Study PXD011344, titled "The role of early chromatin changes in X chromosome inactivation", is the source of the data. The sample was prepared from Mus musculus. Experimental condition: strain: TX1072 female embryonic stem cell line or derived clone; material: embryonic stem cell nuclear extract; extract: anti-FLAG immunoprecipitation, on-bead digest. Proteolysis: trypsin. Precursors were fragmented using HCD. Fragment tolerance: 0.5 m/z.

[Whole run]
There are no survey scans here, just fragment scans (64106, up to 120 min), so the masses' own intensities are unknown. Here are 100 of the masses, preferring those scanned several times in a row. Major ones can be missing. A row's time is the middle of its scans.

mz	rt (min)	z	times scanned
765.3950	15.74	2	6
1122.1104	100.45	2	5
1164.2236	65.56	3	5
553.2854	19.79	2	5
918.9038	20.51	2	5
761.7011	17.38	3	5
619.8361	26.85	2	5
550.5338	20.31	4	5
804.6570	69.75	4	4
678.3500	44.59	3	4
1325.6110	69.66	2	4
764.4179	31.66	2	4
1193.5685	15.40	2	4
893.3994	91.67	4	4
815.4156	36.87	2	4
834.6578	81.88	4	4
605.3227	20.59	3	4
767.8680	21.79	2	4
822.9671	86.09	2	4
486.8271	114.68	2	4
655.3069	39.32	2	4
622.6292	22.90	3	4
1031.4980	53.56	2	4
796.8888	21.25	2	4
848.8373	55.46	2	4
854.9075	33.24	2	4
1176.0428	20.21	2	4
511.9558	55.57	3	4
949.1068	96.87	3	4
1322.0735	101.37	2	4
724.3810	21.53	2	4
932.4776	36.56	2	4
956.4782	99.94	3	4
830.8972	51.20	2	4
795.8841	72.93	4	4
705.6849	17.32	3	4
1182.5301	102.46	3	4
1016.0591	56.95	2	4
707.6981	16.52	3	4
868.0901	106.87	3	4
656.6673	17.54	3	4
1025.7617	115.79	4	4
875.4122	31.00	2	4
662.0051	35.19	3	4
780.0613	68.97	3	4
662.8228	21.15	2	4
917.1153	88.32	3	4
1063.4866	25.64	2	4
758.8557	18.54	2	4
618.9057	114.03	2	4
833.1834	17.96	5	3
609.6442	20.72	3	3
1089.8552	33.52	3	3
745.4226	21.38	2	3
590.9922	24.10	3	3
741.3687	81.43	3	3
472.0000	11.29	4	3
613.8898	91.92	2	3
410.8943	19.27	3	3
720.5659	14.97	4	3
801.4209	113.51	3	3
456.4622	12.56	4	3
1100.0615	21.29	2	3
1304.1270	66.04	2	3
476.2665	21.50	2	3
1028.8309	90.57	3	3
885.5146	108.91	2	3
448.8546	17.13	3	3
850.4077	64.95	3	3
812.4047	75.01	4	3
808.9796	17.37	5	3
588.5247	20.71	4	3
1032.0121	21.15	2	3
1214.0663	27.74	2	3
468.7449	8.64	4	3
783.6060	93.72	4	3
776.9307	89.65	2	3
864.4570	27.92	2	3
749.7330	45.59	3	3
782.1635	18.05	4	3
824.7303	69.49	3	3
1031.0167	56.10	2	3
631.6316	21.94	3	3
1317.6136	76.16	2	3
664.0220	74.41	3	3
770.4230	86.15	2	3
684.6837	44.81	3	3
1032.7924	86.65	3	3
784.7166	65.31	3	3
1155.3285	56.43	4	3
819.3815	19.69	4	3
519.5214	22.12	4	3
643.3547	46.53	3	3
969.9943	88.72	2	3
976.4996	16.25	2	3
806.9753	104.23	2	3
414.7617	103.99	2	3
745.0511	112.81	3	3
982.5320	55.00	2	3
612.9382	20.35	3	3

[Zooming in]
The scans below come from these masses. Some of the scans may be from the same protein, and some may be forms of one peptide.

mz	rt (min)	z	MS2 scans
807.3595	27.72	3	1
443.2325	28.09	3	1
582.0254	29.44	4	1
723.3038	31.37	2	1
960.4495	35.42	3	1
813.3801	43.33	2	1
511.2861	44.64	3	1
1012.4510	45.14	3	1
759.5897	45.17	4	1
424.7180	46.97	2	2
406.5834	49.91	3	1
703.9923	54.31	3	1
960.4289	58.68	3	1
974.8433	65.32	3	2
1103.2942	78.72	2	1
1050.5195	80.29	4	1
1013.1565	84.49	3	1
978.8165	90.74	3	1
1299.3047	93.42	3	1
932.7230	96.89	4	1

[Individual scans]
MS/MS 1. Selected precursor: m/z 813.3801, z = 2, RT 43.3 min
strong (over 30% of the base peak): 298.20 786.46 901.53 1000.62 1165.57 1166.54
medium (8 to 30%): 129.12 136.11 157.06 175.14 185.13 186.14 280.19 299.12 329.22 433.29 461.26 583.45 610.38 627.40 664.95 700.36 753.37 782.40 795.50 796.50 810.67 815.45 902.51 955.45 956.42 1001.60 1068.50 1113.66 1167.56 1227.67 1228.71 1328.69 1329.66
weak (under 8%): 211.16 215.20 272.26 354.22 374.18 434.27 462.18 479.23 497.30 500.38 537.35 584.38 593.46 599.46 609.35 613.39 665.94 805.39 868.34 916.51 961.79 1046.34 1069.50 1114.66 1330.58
Top hit: SPIYPLSDSETSACR
Chance of being right: 0.99
Identified fragments:
- 136.11: Y immonium
- 157.06: a2 or y1-18
- 175.14: y1
- 185.13: b2
- 280.19: b3-18
- 298.20: b3
- 433.29: a4
- 461.26: b4
- 462.18: b4+i
- 537.35: y5
- 583.45: y11^2
- 664.95: y12^2
- 753.37: y7
- 868.34: y8
- 955.45: y9
- 1068.50: y10
- 1069.50: y10+i
- 1165.57: y11
- 1166.54: y11+i
- 1328.69: y12
- 1329.66: y12+i

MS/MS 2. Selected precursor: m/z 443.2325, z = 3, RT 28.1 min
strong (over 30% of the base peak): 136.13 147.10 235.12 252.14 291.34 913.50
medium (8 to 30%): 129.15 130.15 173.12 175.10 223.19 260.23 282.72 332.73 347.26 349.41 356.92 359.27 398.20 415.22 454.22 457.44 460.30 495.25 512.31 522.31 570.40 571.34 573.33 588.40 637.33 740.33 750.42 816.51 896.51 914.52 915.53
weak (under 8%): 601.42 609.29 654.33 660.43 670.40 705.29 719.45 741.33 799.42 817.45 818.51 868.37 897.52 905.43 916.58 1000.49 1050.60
Top hit: YNHPPMQLSLK
Chance of being right: 0.99
Identified fragments:
- 129.15: y1-18
- 136.13: Y immonium
- 147.10: y1
- 260.23: y2
- 347.26: y3
- 398.20: b3-17
- 415.22: b3
- 457.44: y8^2
- 460.30: y4
- 495.25: b4-17
- 512.31: b4
- 570.40: y5-18
- 571.34: y5-17
- 588.40: y5
- 609.29: b5
- 719.45: y6
- 740.33: b6
- 741.33: b6+i
- 799.42: y7-17
- 816.51: y7
- 817.45: y7+i
- 868.37: b7
- 896.51: y8-17
- 897.52: y8-17+i
- 913.50: y8
- 914.52: y8+i
- 1050.60: y9

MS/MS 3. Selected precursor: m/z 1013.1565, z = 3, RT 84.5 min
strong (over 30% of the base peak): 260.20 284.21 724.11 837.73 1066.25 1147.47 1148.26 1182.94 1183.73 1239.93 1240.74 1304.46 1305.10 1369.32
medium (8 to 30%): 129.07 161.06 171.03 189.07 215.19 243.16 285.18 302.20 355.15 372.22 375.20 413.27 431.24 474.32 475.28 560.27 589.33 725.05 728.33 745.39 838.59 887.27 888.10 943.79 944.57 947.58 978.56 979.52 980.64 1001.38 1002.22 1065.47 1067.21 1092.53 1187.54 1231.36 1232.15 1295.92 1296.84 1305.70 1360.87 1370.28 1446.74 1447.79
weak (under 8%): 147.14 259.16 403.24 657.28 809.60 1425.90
Top hit: STLEENAYEDIVGGLPKENPYEDVDLK
Chance of being right: 0.99
Identified fragments:
- 129.07: y1-18
- 147.14: y1
- 161.06: a2
- 171.03: b2-18
- 189.07: b2
- 243.16: y2-17
- 260.20: y2
- 284.21: b3-18
- 302.20: b3
- 375.20: y3
- 403.24: a4
- 413.27: b4-18
- 431.24: b4
- 474.32: y4
- 560.27: b5
- 589.33: y5
- 657.28: b6-17
- 724.11: y12^2
- 728.33: b7-17
- 745.39: b7
- 837.73: y15^2
- 887.27: y16^2
- 943.79: y17^2
- 978.56: y8
- 979.52: y8+i
- 1001.38: y18^2
- 1065.47: y19^2
- 1092.53: y9
- 1147.47: y20^2
- 1182.94: y21^2
- 1239.93: y22^2
- 1304.46: y23^2
- 1446.74: y12
- 1447.79: y12+i

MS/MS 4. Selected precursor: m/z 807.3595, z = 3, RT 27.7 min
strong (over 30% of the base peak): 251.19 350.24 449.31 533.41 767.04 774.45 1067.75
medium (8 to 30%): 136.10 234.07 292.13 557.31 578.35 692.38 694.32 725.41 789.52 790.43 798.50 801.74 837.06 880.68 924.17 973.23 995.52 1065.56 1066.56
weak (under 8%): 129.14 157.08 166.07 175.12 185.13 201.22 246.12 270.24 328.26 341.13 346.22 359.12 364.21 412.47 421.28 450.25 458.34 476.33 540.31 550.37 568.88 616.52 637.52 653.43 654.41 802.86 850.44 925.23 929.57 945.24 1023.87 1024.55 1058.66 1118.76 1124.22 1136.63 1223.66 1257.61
Top hit: IAYQSSAS(+79.97)PPDSAPGSVANGHGGGR
Chance of being right: 0.98
Identified fragments:
- 136.10: Y immonium
- 175.12: y1
- 185.13: b2
- 346.22: y4
- 458.34: b4-18
- 476.33: b4
- 533.41: y12^2
- 540.31: y6
- 568.88: y13^2
- 654.41: y7
- 725.41: y8
- 767.04: y17^2
- 774.45: parent-98^3
- 837.06: y19-98^2
- 850.44: y18^2
- 880.68: y20-98^2
- 924.17: y21-98^2
- 929.57: y20^2
- 973.23: y21^2
- 1065.56: y12
- 1136.63: y13
- 1223.66: y14
- 1257.61: b13-98

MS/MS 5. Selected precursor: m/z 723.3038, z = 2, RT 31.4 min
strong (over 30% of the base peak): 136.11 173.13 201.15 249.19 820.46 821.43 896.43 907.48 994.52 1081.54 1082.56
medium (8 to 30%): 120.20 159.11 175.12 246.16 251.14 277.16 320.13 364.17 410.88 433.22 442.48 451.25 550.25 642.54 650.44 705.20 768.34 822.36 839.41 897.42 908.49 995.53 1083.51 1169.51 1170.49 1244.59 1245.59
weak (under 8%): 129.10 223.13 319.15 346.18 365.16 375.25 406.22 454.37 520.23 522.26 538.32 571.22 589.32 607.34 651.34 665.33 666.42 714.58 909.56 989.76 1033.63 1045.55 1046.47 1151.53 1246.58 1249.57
Top hit: FESWGACDGSTGTK
Chance of being right: 0.99
Identified fragments:
- 129.10: y1-18
- 159.11: W immonium
- 249.19: a2
- 277.16: b2
- 346.18: b3-18
- 364.17: b3
- 365.16: b3+i
- 406.22: y4
- 522.26: a4
- 550.25: b4 or y6
- 589.32: b5-18
- 607.34: b5
- 665.33: y7
- 714.58: parent-18^2
- 768.34: y8
- 839.41: y9
- 896.43: y10
- 897.42: y10+i
- 1082.56: y11
- 1083.51: y11+i
- 1151.53: y12-18
- 1169.51: y12
- 1170.49: y12+i

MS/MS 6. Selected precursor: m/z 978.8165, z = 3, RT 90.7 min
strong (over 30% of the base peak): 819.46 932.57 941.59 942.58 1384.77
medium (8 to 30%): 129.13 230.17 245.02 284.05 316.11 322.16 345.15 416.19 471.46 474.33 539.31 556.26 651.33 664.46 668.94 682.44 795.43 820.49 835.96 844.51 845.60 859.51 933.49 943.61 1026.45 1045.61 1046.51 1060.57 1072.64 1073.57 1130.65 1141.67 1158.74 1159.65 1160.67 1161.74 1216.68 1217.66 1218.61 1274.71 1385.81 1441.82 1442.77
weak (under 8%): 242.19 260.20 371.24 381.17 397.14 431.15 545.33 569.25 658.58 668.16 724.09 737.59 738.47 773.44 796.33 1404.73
Top hit: LKLEQDMTTVDEADEGSMPADIATLLK
Chance of being right: 0.99
Identified fragments:
- 129.13: y1-18
- 260.20: y2
- 471.46: y9^2 or b8-18^2
- 474.33: y4
- 545.33: y5
- 658.58: y6
- 664.46: y13-18^2
- 773.44: y7
- 795.43: b14^2
- 844.51: y8
- 941.59: y9
- 942.58: y9+i
- 1060.57: b9
- 1072.64: y10
- 1141.67: y11-18 or b10-18
- 1159.65: y11 or b10
- 1216.68: y12
- 1274.71: b11

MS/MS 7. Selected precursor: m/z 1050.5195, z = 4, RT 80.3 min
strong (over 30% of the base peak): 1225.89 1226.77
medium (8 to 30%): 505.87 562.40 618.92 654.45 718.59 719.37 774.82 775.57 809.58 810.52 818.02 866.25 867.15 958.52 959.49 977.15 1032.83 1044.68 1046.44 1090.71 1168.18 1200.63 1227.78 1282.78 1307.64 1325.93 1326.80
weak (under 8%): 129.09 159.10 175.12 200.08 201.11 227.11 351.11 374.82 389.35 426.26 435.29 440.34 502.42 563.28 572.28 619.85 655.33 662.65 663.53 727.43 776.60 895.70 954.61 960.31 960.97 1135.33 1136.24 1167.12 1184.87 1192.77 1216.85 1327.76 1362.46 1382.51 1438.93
Top hit: RHSHDDMMLLAQLSLPSSPSSLNEDSLSTTSELLSSRR with an M+1 precursor
Chance of being right: 0.35
Identified fragments:
- 129.09: a1
- 175.12: y1
- 374.82: b6^2
- 440.34: b7^2
- 505.87: b8^2
- 562.40: b9^2
- 618.92: b10^2 or y11^2
- 654.45: b11^2
- 718.59: b12^2
- 774.82: b13^2
- 954.61: y17^2
- 1168.18: y22-18^2
- 1225.89: y23^2
- 1307.64: b11
- 1325.93: y25^2
- 1382.51: y26^2

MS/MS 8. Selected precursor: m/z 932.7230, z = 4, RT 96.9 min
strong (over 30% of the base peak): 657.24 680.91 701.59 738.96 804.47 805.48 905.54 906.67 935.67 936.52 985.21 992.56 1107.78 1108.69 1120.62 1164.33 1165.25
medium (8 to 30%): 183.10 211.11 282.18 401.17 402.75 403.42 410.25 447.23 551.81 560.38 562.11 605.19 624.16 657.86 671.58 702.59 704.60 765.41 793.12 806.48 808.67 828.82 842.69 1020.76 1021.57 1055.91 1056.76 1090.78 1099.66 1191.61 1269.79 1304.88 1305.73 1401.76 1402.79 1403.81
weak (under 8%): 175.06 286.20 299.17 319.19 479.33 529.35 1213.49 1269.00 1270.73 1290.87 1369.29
Top hit: REDQKETVQGAVQDVEGVAACLPLAQSTPFLGAGSR
Chance of being right: 0.99
Identified fragments:
- 175.06: y1
- 286.20: b2
- 319.19: y3
- 401.17: b3
- 402.75: y8^2
- 447.23: y5
- 529.35: b4
- 560.38: y6
- 657.24: b18^3 or b5
- 671.58: b12^2
- 680.91: b19^3
- 701.59: y14^2
- 704.60: b20^3
- 738.96: b21^3
- 793.12: b14^2
- 804.47: y8
- 805.48: y8+i
- 842.69: b15^2
- 905.54: y9
- 935.67: b17^2
- 985.21: b18^2
- 992.56: y10
- 1020.76: b19^2
- 1055.91: b20^2
- 1107.78: b21^2
- 1120.62: y11
- 1164.33: b22^2
- 1191.61: y12
- 1269.00: b24^2
- 1304.88: b25^2 or y13
- 1401.76: y14
- 1402.79: y14+i

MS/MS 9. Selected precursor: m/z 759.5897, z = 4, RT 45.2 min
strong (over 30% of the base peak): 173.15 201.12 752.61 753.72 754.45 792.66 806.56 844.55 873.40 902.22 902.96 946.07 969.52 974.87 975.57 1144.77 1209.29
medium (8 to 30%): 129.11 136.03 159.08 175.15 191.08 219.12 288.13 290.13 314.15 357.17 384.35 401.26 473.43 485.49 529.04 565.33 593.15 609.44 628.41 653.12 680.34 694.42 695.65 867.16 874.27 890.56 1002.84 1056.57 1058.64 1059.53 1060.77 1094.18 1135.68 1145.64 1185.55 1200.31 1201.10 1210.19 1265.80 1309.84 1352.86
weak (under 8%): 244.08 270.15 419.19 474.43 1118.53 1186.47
Top hit: LSMSSLETASLRDENSESESDSDDRFK
Chance of being right: 0.99
Identified fragments:
- 129.11: y1-18
- 173.15: a2
- 201.12: b2
- 314.15: b3-18
- 384.35: y6^2
- 401.26: b4-18
- 419.19: b4
- 485.49: y8^2
- 565.33: y4
- 680.34: y5
- 806.56: y21^3
- 873.40: y23^3
- 902.22: y24^3
- 946.07: y25^3
- 969.52: y8 or b18^2
- 974.87: y26^3
- 1058.64: y18^2
- 1094.18: y19^2
- 1144.77: y20^2
- 1185.55: y10
- 1186.47: y10+i
- 1209.29: y21^2
- 1265.80: y22^2
- 1352.86: y24^2

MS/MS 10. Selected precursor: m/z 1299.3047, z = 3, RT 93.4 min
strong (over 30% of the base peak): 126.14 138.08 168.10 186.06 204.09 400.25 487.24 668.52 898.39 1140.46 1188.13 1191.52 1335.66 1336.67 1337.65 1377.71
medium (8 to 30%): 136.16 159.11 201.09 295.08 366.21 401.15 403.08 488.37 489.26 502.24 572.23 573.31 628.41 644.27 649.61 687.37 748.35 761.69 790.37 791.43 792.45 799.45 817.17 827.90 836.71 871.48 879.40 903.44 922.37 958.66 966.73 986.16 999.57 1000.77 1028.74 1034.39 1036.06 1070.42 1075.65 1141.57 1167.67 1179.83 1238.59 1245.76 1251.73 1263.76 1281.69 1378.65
Top hit: VFSVGTHAVTTYNPNTLEVTNQWPYGDICSISPVGK with an M+1 precursor
Chance of being right: 0.40
Next best: VFSVGTHAVTTYNPN(+0.98)TLEVTNQWPYGDICSISPVGK (0.20); VFSVGTHAVTTYNPNTLEVTN(+0.98)QWPYGDICSISPVGK (0.15); VFSVGTHAVTTYN(+0.98)PNTLEVTNQWPYGDICSISPVGK (0.10)
The 1 Da shift has two readings: isotope or deamidation.
Identified fragments for the leading candidate:
- 136.16: Y immonium
- 159.11: W immonium
- 186.06: y2-18
- 204.09: y2
- 400.25: y4
- 401.15: y4+i
- 487.24: y5
- 488.37: y5+i
- 668.52: y13^2
- 687.37: y7
- 790.37: y8
- 799.45: b8
- 898.39: b9
- 903.44: y9
- 966.73: b18^2
- 999.57: b10
- 1075.65: y11
- 1238.59: y12
- 1263.76: b12
- 1335.66: y13
- 1336.67: y13+i
- 1377.71: b13
- 1378.65: b13+i

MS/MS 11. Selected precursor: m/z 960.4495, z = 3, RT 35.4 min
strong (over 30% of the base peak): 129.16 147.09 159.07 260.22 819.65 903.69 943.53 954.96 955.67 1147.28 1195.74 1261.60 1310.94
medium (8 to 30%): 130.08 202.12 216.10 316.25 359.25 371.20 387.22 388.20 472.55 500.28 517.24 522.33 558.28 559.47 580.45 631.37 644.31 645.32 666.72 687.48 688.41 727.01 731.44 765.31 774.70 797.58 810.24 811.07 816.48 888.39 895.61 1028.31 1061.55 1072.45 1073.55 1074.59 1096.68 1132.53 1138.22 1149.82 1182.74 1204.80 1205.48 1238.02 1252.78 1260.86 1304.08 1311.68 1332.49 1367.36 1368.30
Top hit: GDRGEESNESAEASSNWEKQESIVLK
Chance of being right: 0.99
Identified fragments:
- 129.16: y1-18
- 147.09: y1
- 159.07: W immonium
- 260.22: y2
- 359.25: y3
- 559.47: y5
- 631.37: b12^2
- 644.31: b6
- 666.72: b13^2
- 687.48: y11^2
- 688.41: y6
- 774.70: y13^2 or b21^3
- 810.24: y14^2
- 816.48: y7
- 903.69: b17^2
- 1061.55: b10
- 1073.55: y9
- 1074.59: y9+i
- 1096.68: b20^2
- 1132.53: b11
- 1195.74: b22-18^2
- 1204.80: b22^2
- 1310.94: b24^2
- 1332.49: b13
- 1367.36: b25^2

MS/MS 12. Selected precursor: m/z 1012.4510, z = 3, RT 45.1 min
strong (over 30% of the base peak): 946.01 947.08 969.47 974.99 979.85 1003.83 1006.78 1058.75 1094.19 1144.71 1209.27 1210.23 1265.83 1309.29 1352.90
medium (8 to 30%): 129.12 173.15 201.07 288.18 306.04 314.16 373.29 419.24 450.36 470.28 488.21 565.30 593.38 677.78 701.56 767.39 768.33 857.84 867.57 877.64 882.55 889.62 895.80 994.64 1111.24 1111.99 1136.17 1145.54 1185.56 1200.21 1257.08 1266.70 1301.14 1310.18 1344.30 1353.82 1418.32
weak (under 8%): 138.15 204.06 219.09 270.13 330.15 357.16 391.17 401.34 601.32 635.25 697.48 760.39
Same neutral mass as scan 9, at another charge and at about the same time. Shared peaks include that scan's y18^2, y19^2, y20^2, y21^2, y22^2, y24^2, y25^3 and y26^3.
Top hit: LSMSSLETASLRDENSESESDSDDRFK
Chance of being right: 0.99
Identified fragments:
- 129.12: y1-18
- 173.15: a2
- 201.07: b2
- 314.16: b3-18
- 391.17: a4
- 401.34: b4-18
- 419.24: b4
- 450.36: y3
- 488.21: b5-18
- 565.30: y4
- 593.38: y10^2
- 601.32: b6-18
- 701.56: y12^2
- 767.39: y6
- 768.33: y6+i
- 882.55: y7
- 946.01: y25^3
- 969.47: y8
- 974.99: y26^3
- 1006.78: parent-18^3
- 1058.75: y18^2
- 1094.19: y19^2
- 1144.71: y20^2
- 1185.56: y10
- 1200.21: y21-18^2
- 1209.27: y21^2
- 1265.83: y22^2
- 1309.29: y23^2
- 1352.90: y24^2
- 1418.32: y25^2

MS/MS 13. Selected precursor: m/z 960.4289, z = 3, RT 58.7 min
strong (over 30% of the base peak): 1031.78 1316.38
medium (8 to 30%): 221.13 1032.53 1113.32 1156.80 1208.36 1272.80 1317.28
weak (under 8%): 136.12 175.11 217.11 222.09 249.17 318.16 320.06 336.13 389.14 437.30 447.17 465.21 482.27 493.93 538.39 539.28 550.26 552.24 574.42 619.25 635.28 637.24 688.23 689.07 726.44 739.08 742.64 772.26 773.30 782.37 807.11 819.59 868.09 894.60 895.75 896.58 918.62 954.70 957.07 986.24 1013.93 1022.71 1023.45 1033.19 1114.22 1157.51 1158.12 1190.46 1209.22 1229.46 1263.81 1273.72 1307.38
Top hit: TFSECSYPETEEEAEALPGRDSLYR
Chance of being right: 0.99
Identified fragments:
- 221.13: a2
- 249.17: b2
- 318.16: b3-18
- 320.06: y2-18
- 336.13: b3
- 538.39: y4
- 539.28: y4+i
- 688.23: y18^3
- 918.62: y16^2
- 954.70: parent-18^3
- 1022.71: y18-18^2
- 1031.78: y18^2
- 1113.32: y19^2
- 1156.80: y20^2
- 1208.36: y21^2
- 1272.80: y22^2
- 1316.38: y23^2

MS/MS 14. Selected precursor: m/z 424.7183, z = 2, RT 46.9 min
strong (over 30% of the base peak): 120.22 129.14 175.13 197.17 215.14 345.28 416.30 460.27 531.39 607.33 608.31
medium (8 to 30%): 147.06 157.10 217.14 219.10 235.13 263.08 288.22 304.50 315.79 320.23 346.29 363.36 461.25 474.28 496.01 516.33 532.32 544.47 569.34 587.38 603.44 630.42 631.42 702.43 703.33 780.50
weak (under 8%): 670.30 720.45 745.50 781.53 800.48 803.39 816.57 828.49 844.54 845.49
Top hit: QLCDTLR
Chance of being right: 0.95
Identified fragments:
- 157.10: y1-18
- 175.13: y1
- 288.22: y2
- 345.28: b3
- 460.27: b4
- 461.25: b4+i
- 607.33: y5
- 608.31: y5+i
- 702.43: y6-18
- 720.45: y6

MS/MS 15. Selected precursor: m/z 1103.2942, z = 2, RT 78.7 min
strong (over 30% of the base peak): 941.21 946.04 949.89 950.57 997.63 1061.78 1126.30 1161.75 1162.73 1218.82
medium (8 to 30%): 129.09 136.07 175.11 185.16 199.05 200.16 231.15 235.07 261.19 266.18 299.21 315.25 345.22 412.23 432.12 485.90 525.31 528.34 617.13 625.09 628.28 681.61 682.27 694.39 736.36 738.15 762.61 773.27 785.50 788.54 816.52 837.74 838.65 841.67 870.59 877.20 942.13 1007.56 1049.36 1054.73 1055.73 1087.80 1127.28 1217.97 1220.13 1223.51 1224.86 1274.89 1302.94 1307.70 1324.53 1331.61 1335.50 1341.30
Top hit: none found

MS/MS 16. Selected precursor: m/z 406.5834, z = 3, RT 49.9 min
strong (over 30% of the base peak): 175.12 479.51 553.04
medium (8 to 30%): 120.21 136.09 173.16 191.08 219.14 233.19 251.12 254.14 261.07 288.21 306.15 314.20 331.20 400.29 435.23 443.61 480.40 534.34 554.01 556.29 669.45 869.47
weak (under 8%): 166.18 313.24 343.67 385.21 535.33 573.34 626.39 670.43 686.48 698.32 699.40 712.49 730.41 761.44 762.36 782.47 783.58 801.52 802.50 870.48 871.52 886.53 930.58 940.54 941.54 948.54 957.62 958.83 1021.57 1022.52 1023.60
Top hit: IFASLLLERR
Chance of being right: 0.99
Identified fragments:
- 120.21: F immonium
- 166.18: y2^2
- 175.12: y1
- 233.19: a2
- 261.07: b2
- 313.24: y2-18
- 331.20: y2
- 343.67: y5^2
- 400.29: y6^2
- 479.51: y8^2
- 553.04: y9^2
- 556.29: y4-17
- 573.34: y4
- 669.45: y5-17
- 670.43: y5-17+i
- 686.48: y5
- 782.47: y6-17
- 869.47: b8-18 or y7-17
- 886.53: y7
- 940.54: y8-17
- 941.54: y8-17+i
- 957.62: y8

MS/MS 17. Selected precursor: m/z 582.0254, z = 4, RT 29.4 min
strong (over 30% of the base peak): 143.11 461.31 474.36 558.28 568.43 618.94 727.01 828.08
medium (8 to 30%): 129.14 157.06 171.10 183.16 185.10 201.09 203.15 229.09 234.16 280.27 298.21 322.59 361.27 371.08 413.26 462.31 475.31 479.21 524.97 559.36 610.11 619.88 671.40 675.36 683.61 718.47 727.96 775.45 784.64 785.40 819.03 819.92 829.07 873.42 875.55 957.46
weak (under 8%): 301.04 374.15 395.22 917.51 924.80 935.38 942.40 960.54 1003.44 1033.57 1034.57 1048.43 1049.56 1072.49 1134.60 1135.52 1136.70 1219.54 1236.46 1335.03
Compared with scan 1, the neutral mass is about 699.33 Da heavier. The peaks in common include scan 1's b2, b3 and b4. Shifted by that mass: scan 1's y5 to 1236.46 (y11 here).
Top hit: SPIYPLSDSETSACRYPSHSK
Chance of being right: 0.98
Identified fragments:
- 129.14: y1-18
- 157.06: a2
- 185.10: b2
- 234.16: y2
- 298.21: b3
- 371.08: y3
- 413.26: y11^3
- 461.31: b4
- 462.31: b4+i
- 524.97: y9^2
- 558.28: b5
- 568.43: y10^2
- 618.94: y11^2
- 671.40: b6
- 683.61: y12^2
- 718.47: y6 or y13-17^2
- 727.01: y13^2
- 775.45: y14-18^2
- 784.64: y14^2
- 819.03: y15-18^2
- 828.08: y15^2
- 873.42: b8
- 875.55: y16-18^2
- 942.40: b9-18
- 1048.43: y9
- 1135.52: y10
- 1236.46: y11

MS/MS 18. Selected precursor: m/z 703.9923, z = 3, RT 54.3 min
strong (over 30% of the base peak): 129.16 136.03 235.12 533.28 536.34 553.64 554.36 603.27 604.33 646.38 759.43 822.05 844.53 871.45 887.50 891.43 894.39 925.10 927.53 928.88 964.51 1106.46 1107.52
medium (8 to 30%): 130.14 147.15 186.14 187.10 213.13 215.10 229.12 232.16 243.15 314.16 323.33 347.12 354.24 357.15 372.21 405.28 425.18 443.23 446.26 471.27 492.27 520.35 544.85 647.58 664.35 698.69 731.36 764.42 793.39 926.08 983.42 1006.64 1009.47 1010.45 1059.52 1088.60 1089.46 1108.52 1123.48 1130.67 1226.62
Top hit: VEQYLEELPDTEQSGMNK
Chance of being right: 0.99
Identified fragments:
- 129.16: y1-18
- 136.03: Y immonium
- 147.15: y1
- 229.12: b2
- 243.15: y2-18
- 357.15: b3
- 492.27: a4
- 520.35: b4
- 536.34: y5
- 544.85: y10-18^2
- 553.64: y10^2
- 664.35: y6
- 793.39: y7
- 891.43: b7
- 894.39: y8
- 1009.47: y9
- 1010.45: y9+i
- 1106.46: y10
- 1107.52: y10+i

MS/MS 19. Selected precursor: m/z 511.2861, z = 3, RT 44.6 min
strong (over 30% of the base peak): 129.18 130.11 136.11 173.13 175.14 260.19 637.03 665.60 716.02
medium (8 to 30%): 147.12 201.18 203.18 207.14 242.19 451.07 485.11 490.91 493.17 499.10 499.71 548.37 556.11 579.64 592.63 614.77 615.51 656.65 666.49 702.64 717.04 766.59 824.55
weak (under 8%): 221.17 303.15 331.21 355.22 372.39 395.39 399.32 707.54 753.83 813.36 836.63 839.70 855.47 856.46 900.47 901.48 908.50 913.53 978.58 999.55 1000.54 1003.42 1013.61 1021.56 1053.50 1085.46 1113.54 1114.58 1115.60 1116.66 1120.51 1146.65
Top hit: QMRMELVEVLKR
Chance of being right: 0.90
Next best: QMRMELEVVLKR (0.10)
Two adjacent residues could be the other way round.
Identified fragments for the leading candidate:
- 175.14: y1
- 242.19: b2-18
- 260.19: b2
- 303.15: y2
- 372.39: y6^2
- 395.39: b6^2
- 493.17: y8^2
- 615.51: b10^2
- 637.03: y10^2
- 702.64: y11^2
- 999.55: b8-18
- 1000.54: b8-18+i

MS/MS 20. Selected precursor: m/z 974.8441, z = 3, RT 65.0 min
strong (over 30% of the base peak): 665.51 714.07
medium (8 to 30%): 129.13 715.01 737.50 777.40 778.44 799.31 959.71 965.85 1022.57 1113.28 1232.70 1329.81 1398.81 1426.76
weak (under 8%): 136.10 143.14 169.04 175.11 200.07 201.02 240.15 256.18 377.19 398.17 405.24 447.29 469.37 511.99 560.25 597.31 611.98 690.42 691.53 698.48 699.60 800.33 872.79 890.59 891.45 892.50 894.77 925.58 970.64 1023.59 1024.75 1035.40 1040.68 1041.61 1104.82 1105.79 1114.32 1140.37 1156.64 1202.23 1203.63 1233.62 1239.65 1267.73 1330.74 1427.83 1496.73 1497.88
Top hit: unidentified

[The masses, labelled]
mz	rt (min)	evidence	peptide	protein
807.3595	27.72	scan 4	IAYQSSAS(+79.97)PPDSAPGSVANGHGGGR	Ubap2
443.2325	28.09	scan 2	YNHPPMQLSLK	Dennd2b
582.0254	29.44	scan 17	SPIYPLSDSETSACRYPSHSK	Dennd2b
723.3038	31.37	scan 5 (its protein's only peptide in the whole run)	FESWGACDGSTGTK	Mdk (rests on one peptide)
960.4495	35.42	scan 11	GDRGEESNESAEASSNWEKQESIVLK	Smarcad1
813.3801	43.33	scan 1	SPIYPLSDSETSACR	Dennd2b
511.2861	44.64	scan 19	QMRMELVEVLKR	Ndufa12
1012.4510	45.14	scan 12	LSMSSLETASLRDENSESESDSDDRFK	Dennd2b
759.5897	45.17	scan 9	LSMSSLETASLRDENSESESDSDDRFK	Dennd2b
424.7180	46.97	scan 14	QLCDTLR	Dnajc13
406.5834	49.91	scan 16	IFASLLLERR	Dennd2b
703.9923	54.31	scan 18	VEQYLEELPDTEQSGMNK	Dennd2b
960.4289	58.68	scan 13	TFSECSYPETEEEAEALPGRDSLYR	Dennd2b
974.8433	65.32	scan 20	unknown	-
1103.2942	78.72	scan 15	unknown	-
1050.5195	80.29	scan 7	RHSHDDMMLLAQLSLPSSPSSLNEDSLSTTSELLSSRR with an M+1 precursor (only a guess)	Dennd2b, if the peptide is right
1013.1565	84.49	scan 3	STLEENAYEDIVGGLPKENPYEDVDLK	Dennd2b
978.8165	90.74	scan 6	LKLEQDMTTVDEADEGSMPADIATLLK	Smarcad1
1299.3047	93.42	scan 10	VFSVGTHAVTTYNPNTLEVTNQWPYGDICSISPVGK with an M+1 precursor (uncertain)	Dnajc13
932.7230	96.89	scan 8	REDQKETVQGAVQDVEGVAACLPLAQSTPFLGAGSR	Dennd2b

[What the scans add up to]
- Scans 1, 2, 3, 8, 9, 12, 13, 16, 17 and 18: 9 peptides of DENN domain-containing protein 2B (Dennd2b, Q924W7). These scans cover residues 42-62, 110-145, 228-252, 478-504, 534-544, 633-659, 886-895 and 1101-1118 of its 1134 residues. Scan 7 may belong here too.
- Scans 6 and 11: 2 peptides of SWI/SNF-related matrix-associated actin-dependent regulator of chromatin subfamily A containing DEAD/H box 1 (Smarcad1, Q04692). These scans cover residues 229-254 and 990-1016 of its 1021 residues.
- Scans 10 and 14: 2 peptides of DnaJ heat shock protein family (Hsp40) member C13 (Dnajc13, D4AFX7). These scans cover residues 27-62 and 1265-1271 of its 2248 residues.